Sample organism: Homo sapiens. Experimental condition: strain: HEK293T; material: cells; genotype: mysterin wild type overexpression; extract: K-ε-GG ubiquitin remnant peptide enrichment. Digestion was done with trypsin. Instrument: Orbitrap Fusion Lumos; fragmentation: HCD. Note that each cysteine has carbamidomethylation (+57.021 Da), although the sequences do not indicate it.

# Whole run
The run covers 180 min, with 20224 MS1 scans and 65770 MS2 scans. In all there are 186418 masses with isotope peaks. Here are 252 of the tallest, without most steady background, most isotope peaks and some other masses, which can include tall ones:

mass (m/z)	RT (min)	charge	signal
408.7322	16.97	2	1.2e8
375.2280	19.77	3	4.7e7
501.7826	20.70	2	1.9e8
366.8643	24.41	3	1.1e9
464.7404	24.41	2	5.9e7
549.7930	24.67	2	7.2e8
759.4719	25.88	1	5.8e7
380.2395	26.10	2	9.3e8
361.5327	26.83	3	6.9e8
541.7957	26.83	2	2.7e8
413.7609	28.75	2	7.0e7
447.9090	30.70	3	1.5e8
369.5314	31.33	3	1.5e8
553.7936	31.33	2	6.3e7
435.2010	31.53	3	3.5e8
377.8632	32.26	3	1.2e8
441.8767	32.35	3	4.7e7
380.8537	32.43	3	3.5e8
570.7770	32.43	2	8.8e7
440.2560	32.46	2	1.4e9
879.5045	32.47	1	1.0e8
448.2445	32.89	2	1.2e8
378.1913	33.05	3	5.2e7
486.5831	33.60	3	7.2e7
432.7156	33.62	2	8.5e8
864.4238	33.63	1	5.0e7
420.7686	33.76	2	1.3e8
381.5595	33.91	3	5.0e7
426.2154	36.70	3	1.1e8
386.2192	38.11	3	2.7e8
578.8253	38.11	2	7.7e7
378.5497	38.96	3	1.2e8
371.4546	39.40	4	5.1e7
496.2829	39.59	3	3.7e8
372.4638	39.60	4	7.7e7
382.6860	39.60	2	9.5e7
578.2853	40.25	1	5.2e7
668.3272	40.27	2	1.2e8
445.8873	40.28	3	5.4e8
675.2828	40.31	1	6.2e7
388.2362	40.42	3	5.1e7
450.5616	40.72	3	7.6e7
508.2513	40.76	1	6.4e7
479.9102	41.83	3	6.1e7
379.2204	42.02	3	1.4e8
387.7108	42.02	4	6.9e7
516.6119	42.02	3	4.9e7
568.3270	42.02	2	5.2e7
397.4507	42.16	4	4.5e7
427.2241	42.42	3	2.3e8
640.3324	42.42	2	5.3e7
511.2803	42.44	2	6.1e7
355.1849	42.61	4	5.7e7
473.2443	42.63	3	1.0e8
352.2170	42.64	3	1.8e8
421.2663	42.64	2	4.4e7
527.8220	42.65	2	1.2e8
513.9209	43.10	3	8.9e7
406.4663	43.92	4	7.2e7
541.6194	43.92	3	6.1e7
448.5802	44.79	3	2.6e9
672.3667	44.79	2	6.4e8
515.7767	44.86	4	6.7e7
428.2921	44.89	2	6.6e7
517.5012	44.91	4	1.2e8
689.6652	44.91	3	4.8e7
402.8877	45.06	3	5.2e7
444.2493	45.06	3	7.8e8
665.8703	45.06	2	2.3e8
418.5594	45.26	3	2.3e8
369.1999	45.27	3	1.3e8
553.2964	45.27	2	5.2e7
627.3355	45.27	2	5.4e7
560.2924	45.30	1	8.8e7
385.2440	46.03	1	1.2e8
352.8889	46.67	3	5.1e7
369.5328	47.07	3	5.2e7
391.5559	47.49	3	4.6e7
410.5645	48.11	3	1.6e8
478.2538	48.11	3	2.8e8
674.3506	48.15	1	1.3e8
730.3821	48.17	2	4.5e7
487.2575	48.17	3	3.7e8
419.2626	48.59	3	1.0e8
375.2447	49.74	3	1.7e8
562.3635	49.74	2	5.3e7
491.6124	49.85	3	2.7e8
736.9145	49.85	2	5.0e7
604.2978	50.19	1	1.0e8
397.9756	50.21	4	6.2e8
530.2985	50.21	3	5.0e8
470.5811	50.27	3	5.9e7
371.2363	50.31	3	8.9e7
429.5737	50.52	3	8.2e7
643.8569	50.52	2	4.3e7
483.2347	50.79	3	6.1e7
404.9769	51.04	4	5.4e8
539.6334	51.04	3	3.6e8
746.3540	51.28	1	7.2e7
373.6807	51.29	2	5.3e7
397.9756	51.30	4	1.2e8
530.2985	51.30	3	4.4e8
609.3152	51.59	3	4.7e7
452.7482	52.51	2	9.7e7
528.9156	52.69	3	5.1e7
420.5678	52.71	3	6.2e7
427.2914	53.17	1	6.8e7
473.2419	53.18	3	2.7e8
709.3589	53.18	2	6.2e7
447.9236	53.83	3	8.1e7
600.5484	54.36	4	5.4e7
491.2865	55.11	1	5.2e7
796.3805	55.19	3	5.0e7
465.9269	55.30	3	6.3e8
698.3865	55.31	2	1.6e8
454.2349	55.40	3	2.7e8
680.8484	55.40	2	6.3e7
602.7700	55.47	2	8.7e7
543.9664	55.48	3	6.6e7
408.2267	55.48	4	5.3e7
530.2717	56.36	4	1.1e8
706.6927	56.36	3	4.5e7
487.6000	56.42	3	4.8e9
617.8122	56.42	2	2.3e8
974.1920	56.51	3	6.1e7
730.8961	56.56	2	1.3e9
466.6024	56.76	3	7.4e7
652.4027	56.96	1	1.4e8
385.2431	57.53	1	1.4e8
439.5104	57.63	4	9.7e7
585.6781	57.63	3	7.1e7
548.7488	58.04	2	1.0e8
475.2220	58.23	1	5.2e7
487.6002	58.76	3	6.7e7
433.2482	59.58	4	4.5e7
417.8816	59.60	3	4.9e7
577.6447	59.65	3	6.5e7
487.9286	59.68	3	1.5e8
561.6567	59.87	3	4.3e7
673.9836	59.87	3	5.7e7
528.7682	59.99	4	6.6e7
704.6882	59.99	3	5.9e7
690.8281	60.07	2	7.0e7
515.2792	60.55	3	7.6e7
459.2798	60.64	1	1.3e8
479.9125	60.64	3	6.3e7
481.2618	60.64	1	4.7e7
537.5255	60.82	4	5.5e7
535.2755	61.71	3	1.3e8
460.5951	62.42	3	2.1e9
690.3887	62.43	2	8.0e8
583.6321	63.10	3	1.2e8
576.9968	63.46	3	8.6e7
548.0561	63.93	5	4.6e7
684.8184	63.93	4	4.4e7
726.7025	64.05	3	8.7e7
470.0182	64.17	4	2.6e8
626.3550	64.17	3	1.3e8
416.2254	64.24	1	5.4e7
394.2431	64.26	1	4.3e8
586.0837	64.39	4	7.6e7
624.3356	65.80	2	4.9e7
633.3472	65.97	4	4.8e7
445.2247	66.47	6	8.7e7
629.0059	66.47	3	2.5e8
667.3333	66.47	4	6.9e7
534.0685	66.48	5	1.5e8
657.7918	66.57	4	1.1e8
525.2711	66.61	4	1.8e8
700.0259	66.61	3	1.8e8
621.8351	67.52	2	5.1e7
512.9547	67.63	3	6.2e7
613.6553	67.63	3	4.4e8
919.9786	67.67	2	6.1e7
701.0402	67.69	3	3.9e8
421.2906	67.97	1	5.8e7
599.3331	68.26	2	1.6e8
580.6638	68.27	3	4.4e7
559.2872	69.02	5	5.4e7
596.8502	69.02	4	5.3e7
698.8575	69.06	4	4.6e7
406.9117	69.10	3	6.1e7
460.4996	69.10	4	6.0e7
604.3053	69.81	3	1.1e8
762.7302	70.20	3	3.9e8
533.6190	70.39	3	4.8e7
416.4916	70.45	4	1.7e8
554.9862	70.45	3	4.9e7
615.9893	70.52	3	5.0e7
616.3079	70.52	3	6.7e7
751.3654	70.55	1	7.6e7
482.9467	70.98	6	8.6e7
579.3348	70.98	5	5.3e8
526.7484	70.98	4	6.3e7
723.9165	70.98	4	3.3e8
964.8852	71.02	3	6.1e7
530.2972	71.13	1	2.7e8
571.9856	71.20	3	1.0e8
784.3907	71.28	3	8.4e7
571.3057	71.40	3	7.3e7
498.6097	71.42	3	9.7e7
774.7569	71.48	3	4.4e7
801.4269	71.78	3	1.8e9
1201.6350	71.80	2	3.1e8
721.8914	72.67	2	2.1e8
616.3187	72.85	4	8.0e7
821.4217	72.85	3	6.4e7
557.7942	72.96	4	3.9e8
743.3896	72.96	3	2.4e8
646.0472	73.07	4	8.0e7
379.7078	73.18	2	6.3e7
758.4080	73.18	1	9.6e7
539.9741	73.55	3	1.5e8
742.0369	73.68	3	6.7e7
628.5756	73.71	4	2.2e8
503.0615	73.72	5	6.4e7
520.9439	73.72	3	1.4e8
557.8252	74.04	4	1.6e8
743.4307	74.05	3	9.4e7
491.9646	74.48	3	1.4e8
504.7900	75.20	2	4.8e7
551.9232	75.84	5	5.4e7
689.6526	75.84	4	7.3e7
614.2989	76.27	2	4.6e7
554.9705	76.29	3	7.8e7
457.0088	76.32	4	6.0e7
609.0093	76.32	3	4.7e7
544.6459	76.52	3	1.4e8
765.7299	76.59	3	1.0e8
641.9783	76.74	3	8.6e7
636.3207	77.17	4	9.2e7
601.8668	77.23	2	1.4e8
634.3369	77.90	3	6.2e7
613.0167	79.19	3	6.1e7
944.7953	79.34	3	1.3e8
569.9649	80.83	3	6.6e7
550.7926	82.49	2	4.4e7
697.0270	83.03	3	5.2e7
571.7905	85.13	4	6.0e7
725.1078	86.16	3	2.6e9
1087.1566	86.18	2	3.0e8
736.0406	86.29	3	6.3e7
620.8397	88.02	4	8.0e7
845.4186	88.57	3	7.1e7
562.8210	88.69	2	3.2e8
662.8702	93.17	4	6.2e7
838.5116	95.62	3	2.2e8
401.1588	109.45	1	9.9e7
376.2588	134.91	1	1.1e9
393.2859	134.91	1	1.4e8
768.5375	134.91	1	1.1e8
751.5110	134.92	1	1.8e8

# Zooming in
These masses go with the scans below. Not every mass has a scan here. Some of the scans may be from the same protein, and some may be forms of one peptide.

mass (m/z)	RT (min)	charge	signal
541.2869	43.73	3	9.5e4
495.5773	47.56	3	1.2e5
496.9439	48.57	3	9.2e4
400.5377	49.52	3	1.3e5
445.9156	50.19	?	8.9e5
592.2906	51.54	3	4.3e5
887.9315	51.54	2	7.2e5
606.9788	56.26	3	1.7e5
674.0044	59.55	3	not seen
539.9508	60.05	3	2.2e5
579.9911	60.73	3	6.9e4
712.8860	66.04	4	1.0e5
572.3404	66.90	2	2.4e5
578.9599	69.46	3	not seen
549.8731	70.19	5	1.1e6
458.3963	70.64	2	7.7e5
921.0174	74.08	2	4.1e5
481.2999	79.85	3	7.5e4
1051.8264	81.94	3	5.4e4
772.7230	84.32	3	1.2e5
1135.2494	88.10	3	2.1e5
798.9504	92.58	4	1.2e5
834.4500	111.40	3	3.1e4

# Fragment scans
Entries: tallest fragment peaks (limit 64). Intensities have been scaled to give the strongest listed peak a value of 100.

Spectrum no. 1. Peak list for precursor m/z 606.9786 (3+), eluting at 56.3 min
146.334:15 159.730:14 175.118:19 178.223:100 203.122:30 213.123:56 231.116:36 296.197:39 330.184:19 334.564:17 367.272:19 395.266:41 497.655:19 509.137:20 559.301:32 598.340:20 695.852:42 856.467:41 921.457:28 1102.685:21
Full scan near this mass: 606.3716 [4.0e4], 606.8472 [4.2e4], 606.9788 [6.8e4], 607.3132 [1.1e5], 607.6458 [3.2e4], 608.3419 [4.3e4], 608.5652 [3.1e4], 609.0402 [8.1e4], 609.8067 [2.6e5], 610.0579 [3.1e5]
Fragment matches:
| m/z | ion |
|---|---|
| 175.118 | y1 |
| 921.457 | y7 |
| 231.116 | b2 |
| 330.184 | b3 |
| 203.122 | a2 |
Putative IDs: {"VMVVGPTDVGK(gg)STVCR": "fairly high"}
From: Polyribonucleotide 5'-hydroxyl-kinase Clp1 (CLP1, Q92989)

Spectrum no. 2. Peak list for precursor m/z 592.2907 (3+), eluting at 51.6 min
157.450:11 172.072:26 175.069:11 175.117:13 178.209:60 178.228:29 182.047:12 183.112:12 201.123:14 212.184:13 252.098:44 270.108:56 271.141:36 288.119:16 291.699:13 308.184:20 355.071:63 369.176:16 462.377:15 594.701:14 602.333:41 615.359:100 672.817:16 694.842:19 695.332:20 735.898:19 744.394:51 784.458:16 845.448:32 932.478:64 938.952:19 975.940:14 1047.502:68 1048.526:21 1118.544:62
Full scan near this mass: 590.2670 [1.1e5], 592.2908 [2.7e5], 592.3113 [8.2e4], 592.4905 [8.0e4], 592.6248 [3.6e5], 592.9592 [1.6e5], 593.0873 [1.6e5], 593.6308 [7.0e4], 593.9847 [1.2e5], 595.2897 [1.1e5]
Fragment matches:
| m/z | ion |
|---|---|
| 175.117 | y1 |
| 615.359 | y4 |
| 308.184 | y4²⁺ |
| 744.394 | y5 |
| 845.448 | y6 |
| 932.478 | y7 |
| 1047.502 | y8 |
| 1118.544 | y9 |
| 694.842 | y12²⁺ |
| 288.119 | b3 |
| 270.108 | b3-H2O |
| 369.176 | b4-H2O |
| 172.072 | int. GN |
| 175.069 | int. SS |
| 271.141 | int. VGN |
Putative IDs: {"(ac)-ASSVGNVADSTEPTK(gg)R": "high"}
From: UDP-N-acetylglucosamine--peptide N-acetylglucosaminyltransferase 110 kDa subunit (OGT, O15294)

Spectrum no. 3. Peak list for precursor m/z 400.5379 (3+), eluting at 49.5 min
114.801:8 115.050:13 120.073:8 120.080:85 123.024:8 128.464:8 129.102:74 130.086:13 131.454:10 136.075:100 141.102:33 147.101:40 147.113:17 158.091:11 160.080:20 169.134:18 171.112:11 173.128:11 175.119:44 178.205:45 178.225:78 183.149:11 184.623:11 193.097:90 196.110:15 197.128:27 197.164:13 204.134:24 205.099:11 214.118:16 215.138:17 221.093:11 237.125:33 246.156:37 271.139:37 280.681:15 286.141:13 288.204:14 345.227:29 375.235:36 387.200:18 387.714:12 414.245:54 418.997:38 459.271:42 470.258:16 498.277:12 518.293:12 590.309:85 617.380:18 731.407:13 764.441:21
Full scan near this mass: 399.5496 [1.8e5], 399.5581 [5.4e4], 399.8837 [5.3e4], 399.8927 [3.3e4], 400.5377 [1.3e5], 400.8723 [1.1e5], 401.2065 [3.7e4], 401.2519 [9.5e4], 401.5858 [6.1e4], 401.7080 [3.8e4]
Fragment matches:
| m/z | ion |
|---|---|
| 175.119 | y1 |
| 246.156 | y2 |
| 345.227 | y3 |
| 459.271 | y4 |
| 590.309 | y5 |
| 221.093 | b2 |
| 158.091 | y1-NH3 |
| 193.097 | a2 |
| 120.080 | imm F |
| 136.075 | imm Y |
Putative IDs: {"GYFK(gg)MNVAR": "high"}
From: Sentrin-specific protease 3 (SENP3, Q9H4L4)

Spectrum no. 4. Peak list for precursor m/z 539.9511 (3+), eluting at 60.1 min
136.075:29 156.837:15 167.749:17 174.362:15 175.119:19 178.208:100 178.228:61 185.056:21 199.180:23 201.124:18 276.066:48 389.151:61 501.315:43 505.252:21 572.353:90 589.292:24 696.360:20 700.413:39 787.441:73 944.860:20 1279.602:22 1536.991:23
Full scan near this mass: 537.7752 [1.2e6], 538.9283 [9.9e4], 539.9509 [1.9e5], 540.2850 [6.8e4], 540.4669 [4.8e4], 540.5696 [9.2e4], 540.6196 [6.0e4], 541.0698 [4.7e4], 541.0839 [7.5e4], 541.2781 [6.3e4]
Fragment matches:
| m/z | ion |
|---|---|
| 175.119 | y1 |
| 501.315 | y4 |
| 572.353 | y5 |
| 700.413 | y6 |
| 787.441 | y7 |
| 276.066 | b2 |
| 389.151 | b3 |
| 201.124 | int. LS |
Putative IDs: {"CDLLSK(gg)SQALNVR": "high"}
From: AP-4 complex subunit mu-1 (AP4M1, O00189)

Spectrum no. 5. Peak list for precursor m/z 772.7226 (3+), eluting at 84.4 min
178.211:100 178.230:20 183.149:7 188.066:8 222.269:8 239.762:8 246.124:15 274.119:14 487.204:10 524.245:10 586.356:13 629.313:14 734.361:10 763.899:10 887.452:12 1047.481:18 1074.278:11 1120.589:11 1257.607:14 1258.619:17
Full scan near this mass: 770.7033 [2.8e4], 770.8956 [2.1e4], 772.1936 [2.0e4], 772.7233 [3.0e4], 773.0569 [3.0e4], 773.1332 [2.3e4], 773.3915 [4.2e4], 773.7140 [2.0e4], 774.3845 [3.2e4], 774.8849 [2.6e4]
Fragment matches:
| m/z | ion |
|---|---|
| 586.356 | y6 |
| 887.452 | y9 |
| 1047.481 | y10 |
| 524.245 | y10²⁺ |
| 1257.607 | y12 |
| 629.313 | y12²⁺ |
| 274.119 | b2 |
| 246.124 | a2 |
| 1258.619 | y12 iso1 |
Putative IDs: {"SWLSK(gg)TLEPICDADPSALAK": "fairly high"}
From: RNA-binding protein 26 (RBM26, Q5T8P6)

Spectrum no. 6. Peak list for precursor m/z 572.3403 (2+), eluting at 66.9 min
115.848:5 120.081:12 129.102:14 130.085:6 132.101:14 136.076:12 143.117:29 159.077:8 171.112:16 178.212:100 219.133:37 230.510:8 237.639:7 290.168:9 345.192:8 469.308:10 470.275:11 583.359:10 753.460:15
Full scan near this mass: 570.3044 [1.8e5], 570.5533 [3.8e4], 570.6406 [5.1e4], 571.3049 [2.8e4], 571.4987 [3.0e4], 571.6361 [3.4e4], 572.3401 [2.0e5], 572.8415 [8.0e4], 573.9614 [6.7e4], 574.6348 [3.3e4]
Fragment matches:
| m/z | ion |
|---|---|
| 132.101 | y1 |
| 219.133 | y2 |
| 290.168 | y3 |
| 171.112 | b2 |
| 753.460 | b6 |
| 143.117 | a2 |
| 469.308 | int. K(gg)LL |
Putative IDs: {"AVNK(gg)LLTASL": "high"}
From: DDB1- and CUL4-associated factor 16 (DCAF16, Q9NXF7)

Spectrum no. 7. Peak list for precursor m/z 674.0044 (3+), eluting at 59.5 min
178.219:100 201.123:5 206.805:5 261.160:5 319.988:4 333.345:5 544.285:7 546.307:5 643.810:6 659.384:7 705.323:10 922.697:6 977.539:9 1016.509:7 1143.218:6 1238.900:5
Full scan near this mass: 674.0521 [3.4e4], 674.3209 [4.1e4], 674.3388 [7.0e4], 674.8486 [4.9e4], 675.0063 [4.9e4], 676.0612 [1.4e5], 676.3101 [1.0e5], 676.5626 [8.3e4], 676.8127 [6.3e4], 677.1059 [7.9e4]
Fragment matches:
| m/z | ion |
|---|---|
| 705.323 | y6 |
| 546.307 | b4 |
| 659.384 | b5 |
Putative IDs: {"RLEFLWNNK(gg)DTAENR": "low"}
From: Lysosomal cholesterol signaling protein (GPR155, Q7Z3F1), if the peptide is right

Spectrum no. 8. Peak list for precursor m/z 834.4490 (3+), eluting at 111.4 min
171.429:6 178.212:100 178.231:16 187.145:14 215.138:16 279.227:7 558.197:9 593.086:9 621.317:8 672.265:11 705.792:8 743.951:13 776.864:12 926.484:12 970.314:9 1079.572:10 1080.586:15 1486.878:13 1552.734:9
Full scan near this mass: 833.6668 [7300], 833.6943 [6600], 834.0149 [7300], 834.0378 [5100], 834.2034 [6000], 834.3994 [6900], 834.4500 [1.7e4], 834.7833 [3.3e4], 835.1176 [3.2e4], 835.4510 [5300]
Fragment matches:
| m/z | ion |
|---|---|
| 1486.878 | y13 |
| 743.951 | y13²⁺ |
| 1079.572 | y19²⁺ |
| 215.138 | b2 |
| 187.145 | a2 |
| 672.265 | int. PICDAD |
Putative IDs: {"TLEPICDADPSALAKYVLALVK(gg)": "very low", "TLEPICDADPSALAK(gg)YVLALVK": "very low"}
The site of the modification is ambiguous.
From: RNA-binding protein 26 (RBM26, Q5T8P6), if the peptide is right

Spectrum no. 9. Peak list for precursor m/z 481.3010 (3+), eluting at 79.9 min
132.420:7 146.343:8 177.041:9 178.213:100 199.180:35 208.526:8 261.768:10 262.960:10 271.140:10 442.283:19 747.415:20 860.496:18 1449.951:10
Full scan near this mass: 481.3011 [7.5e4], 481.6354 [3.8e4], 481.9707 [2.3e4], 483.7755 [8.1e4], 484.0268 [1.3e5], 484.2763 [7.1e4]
Fragment matches:
| m/z | ion |
|---|---|
| 442.283 | y4 |
| 747.415 | y7 |
| 860.496 | y8 |
| 199.180 | a2 |
Putative IDs: {"LLLK(gg)LGTFGPLR": "fairly high"}
From: Rho family-interacting cell polarization regulator 1 (RIPOR1, Q6ZS17)

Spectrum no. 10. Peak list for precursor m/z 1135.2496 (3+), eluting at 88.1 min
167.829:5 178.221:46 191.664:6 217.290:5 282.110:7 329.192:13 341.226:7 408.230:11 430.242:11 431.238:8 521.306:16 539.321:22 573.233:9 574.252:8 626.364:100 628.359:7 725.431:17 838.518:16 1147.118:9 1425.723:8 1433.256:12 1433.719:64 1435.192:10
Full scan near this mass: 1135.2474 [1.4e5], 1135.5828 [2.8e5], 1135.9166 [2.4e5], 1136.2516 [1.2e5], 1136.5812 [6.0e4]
Fragment matches:
| m/z | ion |
|---|---|
| 329.192 | y3 |
| 430.242 | y4 |
| 626.364 | y6 |
| 725.431 | y7 |
| 838.518 | y8 |
| 539.321 | b6 |
| 408.230 | b5-H2O |
| 521.306 | b6-H2O |
| 573.233 | int. PDSCL |
Putative IDs: {"VGAPTIPDSCLPLGMSQEDNQLK(gg)LVPVTPGR": "low"}
From: Polyribonucleotide 5'-hydroxyl-kinase Clp1 (CLP1, Q92989), if the peptide is right

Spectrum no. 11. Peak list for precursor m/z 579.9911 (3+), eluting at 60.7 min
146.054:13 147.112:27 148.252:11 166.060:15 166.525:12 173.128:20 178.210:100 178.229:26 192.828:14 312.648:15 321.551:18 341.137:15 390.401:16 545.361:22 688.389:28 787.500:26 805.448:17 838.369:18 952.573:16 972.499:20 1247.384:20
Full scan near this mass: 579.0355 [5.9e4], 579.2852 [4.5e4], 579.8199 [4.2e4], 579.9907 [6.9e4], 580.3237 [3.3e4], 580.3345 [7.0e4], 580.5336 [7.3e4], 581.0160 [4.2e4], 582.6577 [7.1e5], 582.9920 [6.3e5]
Fragment matches:
| m/z | ion |
|---|---|
| 147.112 | y1 |
| 545.361 | y5 |
| 787.500 | y6 |
| 688.389 | y11²⁺ |
| 805.448 | y13²⁺ |
| 838.369 | b7 |
Putative IDs: {"KYAMEQSIK(gg)SVLVK": "fairly high"}
From: Poly(U)-binding-splicing factor PUF60 (PUF60, Q9UHX1)

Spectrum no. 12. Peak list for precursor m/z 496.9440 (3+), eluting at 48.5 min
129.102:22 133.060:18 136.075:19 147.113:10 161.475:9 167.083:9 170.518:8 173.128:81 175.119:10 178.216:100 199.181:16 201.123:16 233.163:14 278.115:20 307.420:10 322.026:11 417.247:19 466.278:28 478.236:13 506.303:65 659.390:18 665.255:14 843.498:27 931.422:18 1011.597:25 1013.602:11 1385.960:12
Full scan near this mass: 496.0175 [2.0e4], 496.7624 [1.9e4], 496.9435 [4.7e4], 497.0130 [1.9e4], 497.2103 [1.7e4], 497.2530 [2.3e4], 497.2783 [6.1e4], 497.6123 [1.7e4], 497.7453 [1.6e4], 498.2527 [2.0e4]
Fragment matches:
| m/z | ion |
|---|---|
| 147.113 | y1 |
| 417.247 | y4 |
| 659.390 | y5 |
| 843.498 | y7 |
| 1011.597 | y9 |
| 506.303 | y9²⁺ |
| 201.123 | b2 |
| 478.236 | b4 |
| 129.102 | y1-H2O |
| 173.128 | a2 |
| 278.115 | int. YN |
| 136.075 | imm Y |
Putative IDs: {"TVYNPAALK(gg)AAQK": "high"}
From: RNA-binding protein 26 (RBM26, Q5T8P6)

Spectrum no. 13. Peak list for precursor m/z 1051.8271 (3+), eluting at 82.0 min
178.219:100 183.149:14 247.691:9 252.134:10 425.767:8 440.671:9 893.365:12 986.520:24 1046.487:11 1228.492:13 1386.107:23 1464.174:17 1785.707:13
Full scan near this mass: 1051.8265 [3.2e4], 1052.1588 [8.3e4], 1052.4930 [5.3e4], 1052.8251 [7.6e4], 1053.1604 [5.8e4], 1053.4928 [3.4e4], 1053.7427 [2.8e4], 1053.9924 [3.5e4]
Fragment matches:
| m/z | ion |
|---|---|
| 1228.492 | y10 |
| 1785.707 | y15 |
| 893.365 | y15²⁺ |
| 1386.107 | y22²⁺ |
| 252.134 | b3-H2O |
Putative IDs: {"ATPIPEYLK(gg)QIPNSCVSGCCCGWLTK": "low"}
From: DDB1- and CUL4-associated factor 16 (DCAF16, Q9NXF7), if the peptide is right

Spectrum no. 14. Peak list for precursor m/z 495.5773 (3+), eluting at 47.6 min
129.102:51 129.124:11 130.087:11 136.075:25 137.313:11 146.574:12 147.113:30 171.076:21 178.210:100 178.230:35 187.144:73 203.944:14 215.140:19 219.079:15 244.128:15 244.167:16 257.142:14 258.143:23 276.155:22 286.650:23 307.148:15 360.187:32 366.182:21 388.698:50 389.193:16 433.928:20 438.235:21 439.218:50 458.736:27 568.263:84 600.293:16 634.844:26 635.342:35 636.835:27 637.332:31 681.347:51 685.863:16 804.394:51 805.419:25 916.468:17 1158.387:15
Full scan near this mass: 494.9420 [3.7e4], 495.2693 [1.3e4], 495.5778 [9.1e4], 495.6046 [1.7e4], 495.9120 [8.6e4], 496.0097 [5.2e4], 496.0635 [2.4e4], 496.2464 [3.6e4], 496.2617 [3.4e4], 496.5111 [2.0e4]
Fragment matches:
| m/z | ion |
|---|---|
| 147.113 | y1 |
| 276.155 | y2 |
| 439.218 | y3 |
| 568.263 | y4 |
| 681.347 | y5 |
| 600.293 | b4 |
| 804.394 | b6 |
| 129.102 | y1-H2O |
| 130.087 | y1-NH3 |
| 258.143 | y2-H2O |
| 136.075 | imm Y |
Putative IDs: {"HK(gg)GYGFIEYEK": "high"}
From: Poly(U)-binding-splicing factor PUF60 (PUF60, Q9UHX1)

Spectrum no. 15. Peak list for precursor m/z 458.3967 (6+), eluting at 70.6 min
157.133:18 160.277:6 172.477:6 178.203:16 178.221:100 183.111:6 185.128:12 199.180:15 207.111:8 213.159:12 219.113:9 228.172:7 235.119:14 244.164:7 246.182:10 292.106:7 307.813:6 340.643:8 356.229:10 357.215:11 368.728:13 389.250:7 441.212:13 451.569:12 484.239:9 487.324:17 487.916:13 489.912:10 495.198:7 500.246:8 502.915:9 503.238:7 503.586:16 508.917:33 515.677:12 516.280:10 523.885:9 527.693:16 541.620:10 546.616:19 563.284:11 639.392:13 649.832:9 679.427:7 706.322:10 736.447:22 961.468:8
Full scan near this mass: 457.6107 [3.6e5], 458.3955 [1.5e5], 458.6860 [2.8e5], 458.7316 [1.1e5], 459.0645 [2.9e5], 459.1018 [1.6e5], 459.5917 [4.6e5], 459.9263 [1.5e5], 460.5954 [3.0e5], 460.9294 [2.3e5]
Fragment matches:
| m/z | ion |
|---|---|
| 389.250 | y2 |
| 639.392 | y4 |
| 736.447 | y5 |
| 368.728 | y5²⁺ |
| 451.569 | y10³⁺ |
| 489.912 | y11³⁺ |
| 508.917 | y12³⁺ |
| 546.616 | y13³⁺ |
| 185.128 | b2 |
| 961.468 | b8 |
| 157.133 | a2 |
Putative IDs: {"LAYMPHTFFIGDHANM(ox)FPHLK(gg)K": "medium", "LAYMPHTFFIGDHANM(ox)FPHLKK(gg)": "very low", "LAYM(ox)PHTFFIGDHANMFPHLK(gg)K": "very low"}
The site of the modification is ambiguous.
From: UDP-N-acetylglucosamine--peptide N-acetylglucosaminyltransferase 110 kDa subunit (OGT, O15294)

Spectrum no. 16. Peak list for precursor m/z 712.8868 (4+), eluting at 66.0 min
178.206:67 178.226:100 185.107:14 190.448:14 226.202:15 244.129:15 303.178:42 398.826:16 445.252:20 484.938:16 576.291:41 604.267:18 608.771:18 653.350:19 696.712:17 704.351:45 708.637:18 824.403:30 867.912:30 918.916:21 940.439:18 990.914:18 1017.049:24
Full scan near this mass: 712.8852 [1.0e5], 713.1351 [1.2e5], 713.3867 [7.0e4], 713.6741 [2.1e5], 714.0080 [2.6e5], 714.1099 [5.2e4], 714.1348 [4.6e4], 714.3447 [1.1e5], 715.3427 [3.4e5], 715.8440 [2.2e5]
Fragment matches:
| m/z | ion |
|---|---|
| 303.178 | y2 |
| 445.252 | y4 |
| 576.291 | y5 |
| 704.351 | y6 |
| 708.637 | parent-NH3⁴⁺ |
Putative IDs: {"SVLVK(gg)QTIAHQQQQLTNLQMAAQR": "low"}
From: a variant or close relative of Poly(U)-binding-splicing factor PUF60 (PUF60, Q9UHX1), if the peptide is right

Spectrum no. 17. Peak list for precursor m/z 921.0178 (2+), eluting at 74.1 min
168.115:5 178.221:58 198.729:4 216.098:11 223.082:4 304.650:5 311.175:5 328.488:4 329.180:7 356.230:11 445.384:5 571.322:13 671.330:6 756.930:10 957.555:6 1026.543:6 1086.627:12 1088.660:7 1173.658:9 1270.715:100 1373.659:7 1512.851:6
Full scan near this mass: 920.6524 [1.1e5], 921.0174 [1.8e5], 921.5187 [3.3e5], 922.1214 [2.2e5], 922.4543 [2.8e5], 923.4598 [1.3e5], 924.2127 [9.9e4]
Fragment matches:
| m/z | ion |
|---|---|
| 1270.715 | y12 |
| 329.180 | b3 |
| 571.322 | b4 |
| 1512.851 | b13 |
| 756.930 | b13²⁺ |
| 311.175 | b3-H2O |
| 356.230 | int. K(gg)L |
Putative IDs: {"NITK(gg)LKDEVKAASPGR": "low"}
From: RNA-binding protein 26 (RBM26, Q5T8P6), if the peptide is right

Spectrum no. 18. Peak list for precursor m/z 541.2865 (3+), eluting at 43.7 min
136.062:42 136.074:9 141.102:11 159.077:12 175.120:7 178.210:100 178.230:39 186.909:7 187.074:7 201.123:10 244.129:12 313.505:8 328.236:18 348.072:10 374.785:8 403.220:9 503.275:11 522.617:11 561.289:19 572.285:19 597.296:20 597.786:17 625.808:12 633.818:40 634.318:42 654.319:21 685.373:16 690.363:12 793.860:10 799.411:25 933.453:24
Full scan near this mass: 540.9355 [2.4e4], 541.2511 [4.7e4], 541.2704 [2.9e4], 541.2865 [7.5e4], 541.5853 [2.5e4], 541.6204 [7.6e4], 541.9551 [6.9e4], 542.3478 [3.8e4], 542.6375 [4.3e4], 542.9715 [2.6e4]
Fragment matches:
| m/z | ion |
|---|---|
| 175.120 | y1 |
| 572.285 | y4 |
| 685.373 | y5 |
| 799.411 | y6 |
| 633.818 | y11²⁺ |
| 690.363 | y12²⁺ |
| 403.220 | b7-H2O²⁺ |
| 328.236 | a2 |
| 136.074 | imm Y |
| 634.318 | y11²⁺ iso1 |
Putative IDs: {"K(gg)IASATHNIYAYR": "high"}
From: Protein IMPACT (IMPACT, Q9P2X3)

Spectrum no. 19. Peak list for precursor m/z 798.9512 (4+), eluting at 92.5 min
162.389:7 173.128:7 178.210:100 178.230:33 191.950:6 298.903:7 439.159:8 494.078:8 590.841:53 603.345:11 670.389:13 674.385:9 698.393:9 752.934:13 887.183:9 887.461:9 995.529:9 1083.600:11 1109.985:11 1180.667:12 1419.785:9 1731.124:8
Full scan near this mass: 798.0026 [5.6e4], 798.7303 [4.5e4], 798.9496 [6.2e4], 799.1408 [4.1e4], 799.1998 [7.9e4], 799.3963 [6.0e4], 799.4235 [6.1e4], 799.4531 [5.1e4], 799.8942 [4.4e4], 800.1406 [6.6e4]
Fragment matches:
| m/z | ion |
|---|---|
| 603.345 | y7 |
| 674.385 | y8 |
| 1083.600 | y13 |
| 1180.667 | y14 |
| 590.841 | y14²⁺ |
| 752.934 | y18²⁺ |
| 670.389 | b6 |
| 995.529 | b9 |
| 1419.785 | b13 |
Putative IDs: {"VGK(gg)AVTPPMPLLTPATPGGLPPAAAVAAAAATAK": "low"}
From: Poly(U)-binding-splicing factor PUF60 (PUF60, Q9UHX1), if the peptide is right

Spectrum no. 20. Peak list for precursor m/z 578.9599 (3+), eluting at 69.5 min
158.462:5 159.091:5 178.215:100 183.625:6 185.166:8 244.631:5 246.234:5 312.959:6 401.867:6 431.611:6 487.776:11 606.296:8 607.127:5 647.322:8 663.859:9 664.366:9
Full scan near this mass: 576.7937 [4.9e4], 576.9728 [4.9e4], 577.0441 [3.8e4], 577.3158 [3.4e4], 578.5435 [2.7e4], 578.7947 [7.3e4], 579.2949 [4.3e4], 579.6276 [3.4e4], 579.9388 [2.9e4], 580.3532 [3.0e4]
Fragment matches:
| m/z | ion |
|---|---|
| 606.296 | y13²⁺ |
Putative IDs: {"LLEAPGPGPAAAEAEDAR": "very low"}
From: Ankyrin repeat domain-containing protein 65 (ANKRD65, E5RJM6), if the peptide is right

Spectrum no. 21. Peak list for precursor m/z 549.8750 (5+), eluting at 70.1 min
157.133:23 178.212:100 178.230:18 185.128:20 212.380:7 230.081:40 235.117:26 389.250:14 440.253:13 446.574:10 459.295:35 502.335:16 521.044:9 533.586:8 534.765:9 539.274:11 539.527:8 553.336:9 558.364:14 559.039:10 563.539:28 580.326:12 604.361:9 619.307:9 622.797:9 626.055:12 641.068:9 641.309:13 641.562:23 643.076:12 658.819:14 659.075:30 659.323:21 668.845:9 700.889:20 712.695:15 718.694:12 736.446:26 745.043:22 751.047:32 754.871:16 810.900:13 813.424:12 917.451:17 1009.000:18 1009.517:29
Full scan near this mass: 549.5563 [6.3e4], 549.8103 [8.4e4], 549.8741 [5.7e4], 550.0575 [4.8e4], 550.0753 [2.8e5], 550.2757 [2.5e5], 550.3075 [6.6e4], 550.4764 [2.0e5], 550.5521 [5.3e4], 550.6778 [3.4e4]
Fragment matches:
| m/z | ion |
|---|---|
| 389.250 | y2 |
| 502.335 | y3 |
| 736.446 | y5 |
| 668.845 | y10²⁺ |
| 754.871 | y12²⁺ |
| 1009.000 | y16²⁺ |
| 718.694 | y17³⁺ |
| 751.047 | y18³⁺ |
| 185.128 | b2 |
| 619.307 | b10²⁺ |
| 157.133 | a2 |
Putative IDs: {"LAYM(ox)PHTFFIGDHANMFPHLK(gg)K": "medium", "LAYM(ox)PHTFFIGDHANMFPHLKK(gg)": "very low"}
The site of the modification is ambiguous.
From: UDP-N-acetylglucosamine--peptide N-acetylglucosaminyltransferase 110 kDa subunit (OGT, O15294)

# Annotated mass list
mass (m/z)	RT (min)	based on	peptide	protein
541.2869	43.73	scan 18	K(gg)IASATHNIYAYR	IMPACT
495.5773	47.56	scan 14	HK(gg)GYGFIEYEK	PUF60
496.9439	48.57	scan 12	TVYNPAALK(gg)AAQK	RBM26
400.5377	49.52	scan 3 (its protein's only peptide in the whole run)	GYFK(gg)MNVAR	SENP3 (rests on one peptide)
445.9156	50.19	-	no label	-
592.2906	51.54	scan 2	(ac)-ASSVGNVADSTEPTK(gg)R	OGT
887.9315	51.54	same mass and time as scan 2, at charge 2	(ac)-ASSVGNVADSTEPTK(gg)R	OGT
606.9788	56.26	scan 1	VMVVGPTDVGK(gg)STVCR	CLP1
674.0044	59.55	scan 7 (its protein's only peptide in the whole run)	RLEFLWNNK(gg)DTAENR (uncertain)	GPR155, if the peptide is right (rests on one peptide)
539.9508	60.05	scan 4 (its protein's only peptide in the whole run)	CDLLSK(gg)SQALNVR	AP4M1 (rests on one peptide)
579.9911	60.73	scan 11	KYAMEQSIK(gg)SVLVK	PUF60
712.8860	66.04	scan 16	SVLVK(gg)QTIAHQQQQLTNLQMAAQR (uncertain)	a variant or close relative of PUF60, if the peptide is right
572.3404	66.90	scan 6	AVNK(gg)LLTASL	DCAF16
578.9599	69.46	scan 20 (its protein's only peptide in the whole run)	LLEAPGPGPAAAEAEDAR (only a guess)	ANKRD65, if the peptide is right (rests on one peptide)
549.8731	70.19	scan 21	LAYM(ox)PHTFFIGDHANMFPHLK(gg)K (site uncertain)	OGT
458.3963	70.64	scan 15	LAYMPHTFFIGDHANM(ox)FPHLK(gg)K (site uncertain)	OGT
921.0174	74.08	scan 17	NITK(gg)LKDEVKAASPGR (uncertain)	RBM26, if the peptide is right
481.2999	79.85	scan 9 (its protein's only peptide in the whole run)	LLLK(gg)LGTFGPLR	RIPOR1 (rests on one peptide)
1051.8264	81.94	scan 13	ATPIPEYLK(gg)QIPNSCVSGCCCGWLTK (uncertain)	DCAF16, if the peptide is right
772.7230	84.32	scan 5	SWLSK(gg)TLEPICDADPSALAK	RBM26
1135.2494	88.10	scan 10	VGAPTIPDSCLPLGMSQEDNQLK(gg)LVPVTPGR (uncertain)	CLP1, if the peptide is right
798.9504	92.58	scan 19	VGK(gg)AVTPPMPLLTPATPGGLPPAAAVAAAAATAK (uncertain)	PUF60, if the peptide is right
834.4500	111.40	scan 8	TLEPICDADPSALAKYVLALVK(gg) (only a guess)	RBM26, if the peptide is right

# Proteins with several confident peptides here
- Scans 2, 15 and 21: 2 peptides of UDP-N-acetylglucosamine--peptide N-acetylglucosaminyltransferase 110 kDa subunit (OGT, O15294). These scans cover residues 2-17 and 696-717 of its 1046 residues.
- Scans 5 and 12: 2 peptides of RNA-binding protein 26 (RBM26, Q5T8P6). These scans cover residues 15-34 and 697-709 of its 1007 residues. Scans 8 and 17 may belong here too.
- Scans 11 and 14: 2 peptides of Poly(U)-binding-splicing factor PUF60 (PUF60, Q9UHX1). These scans cover residues 72-85 and 266-276 of its 559 residues. Scans 16 and 19 may belong here too.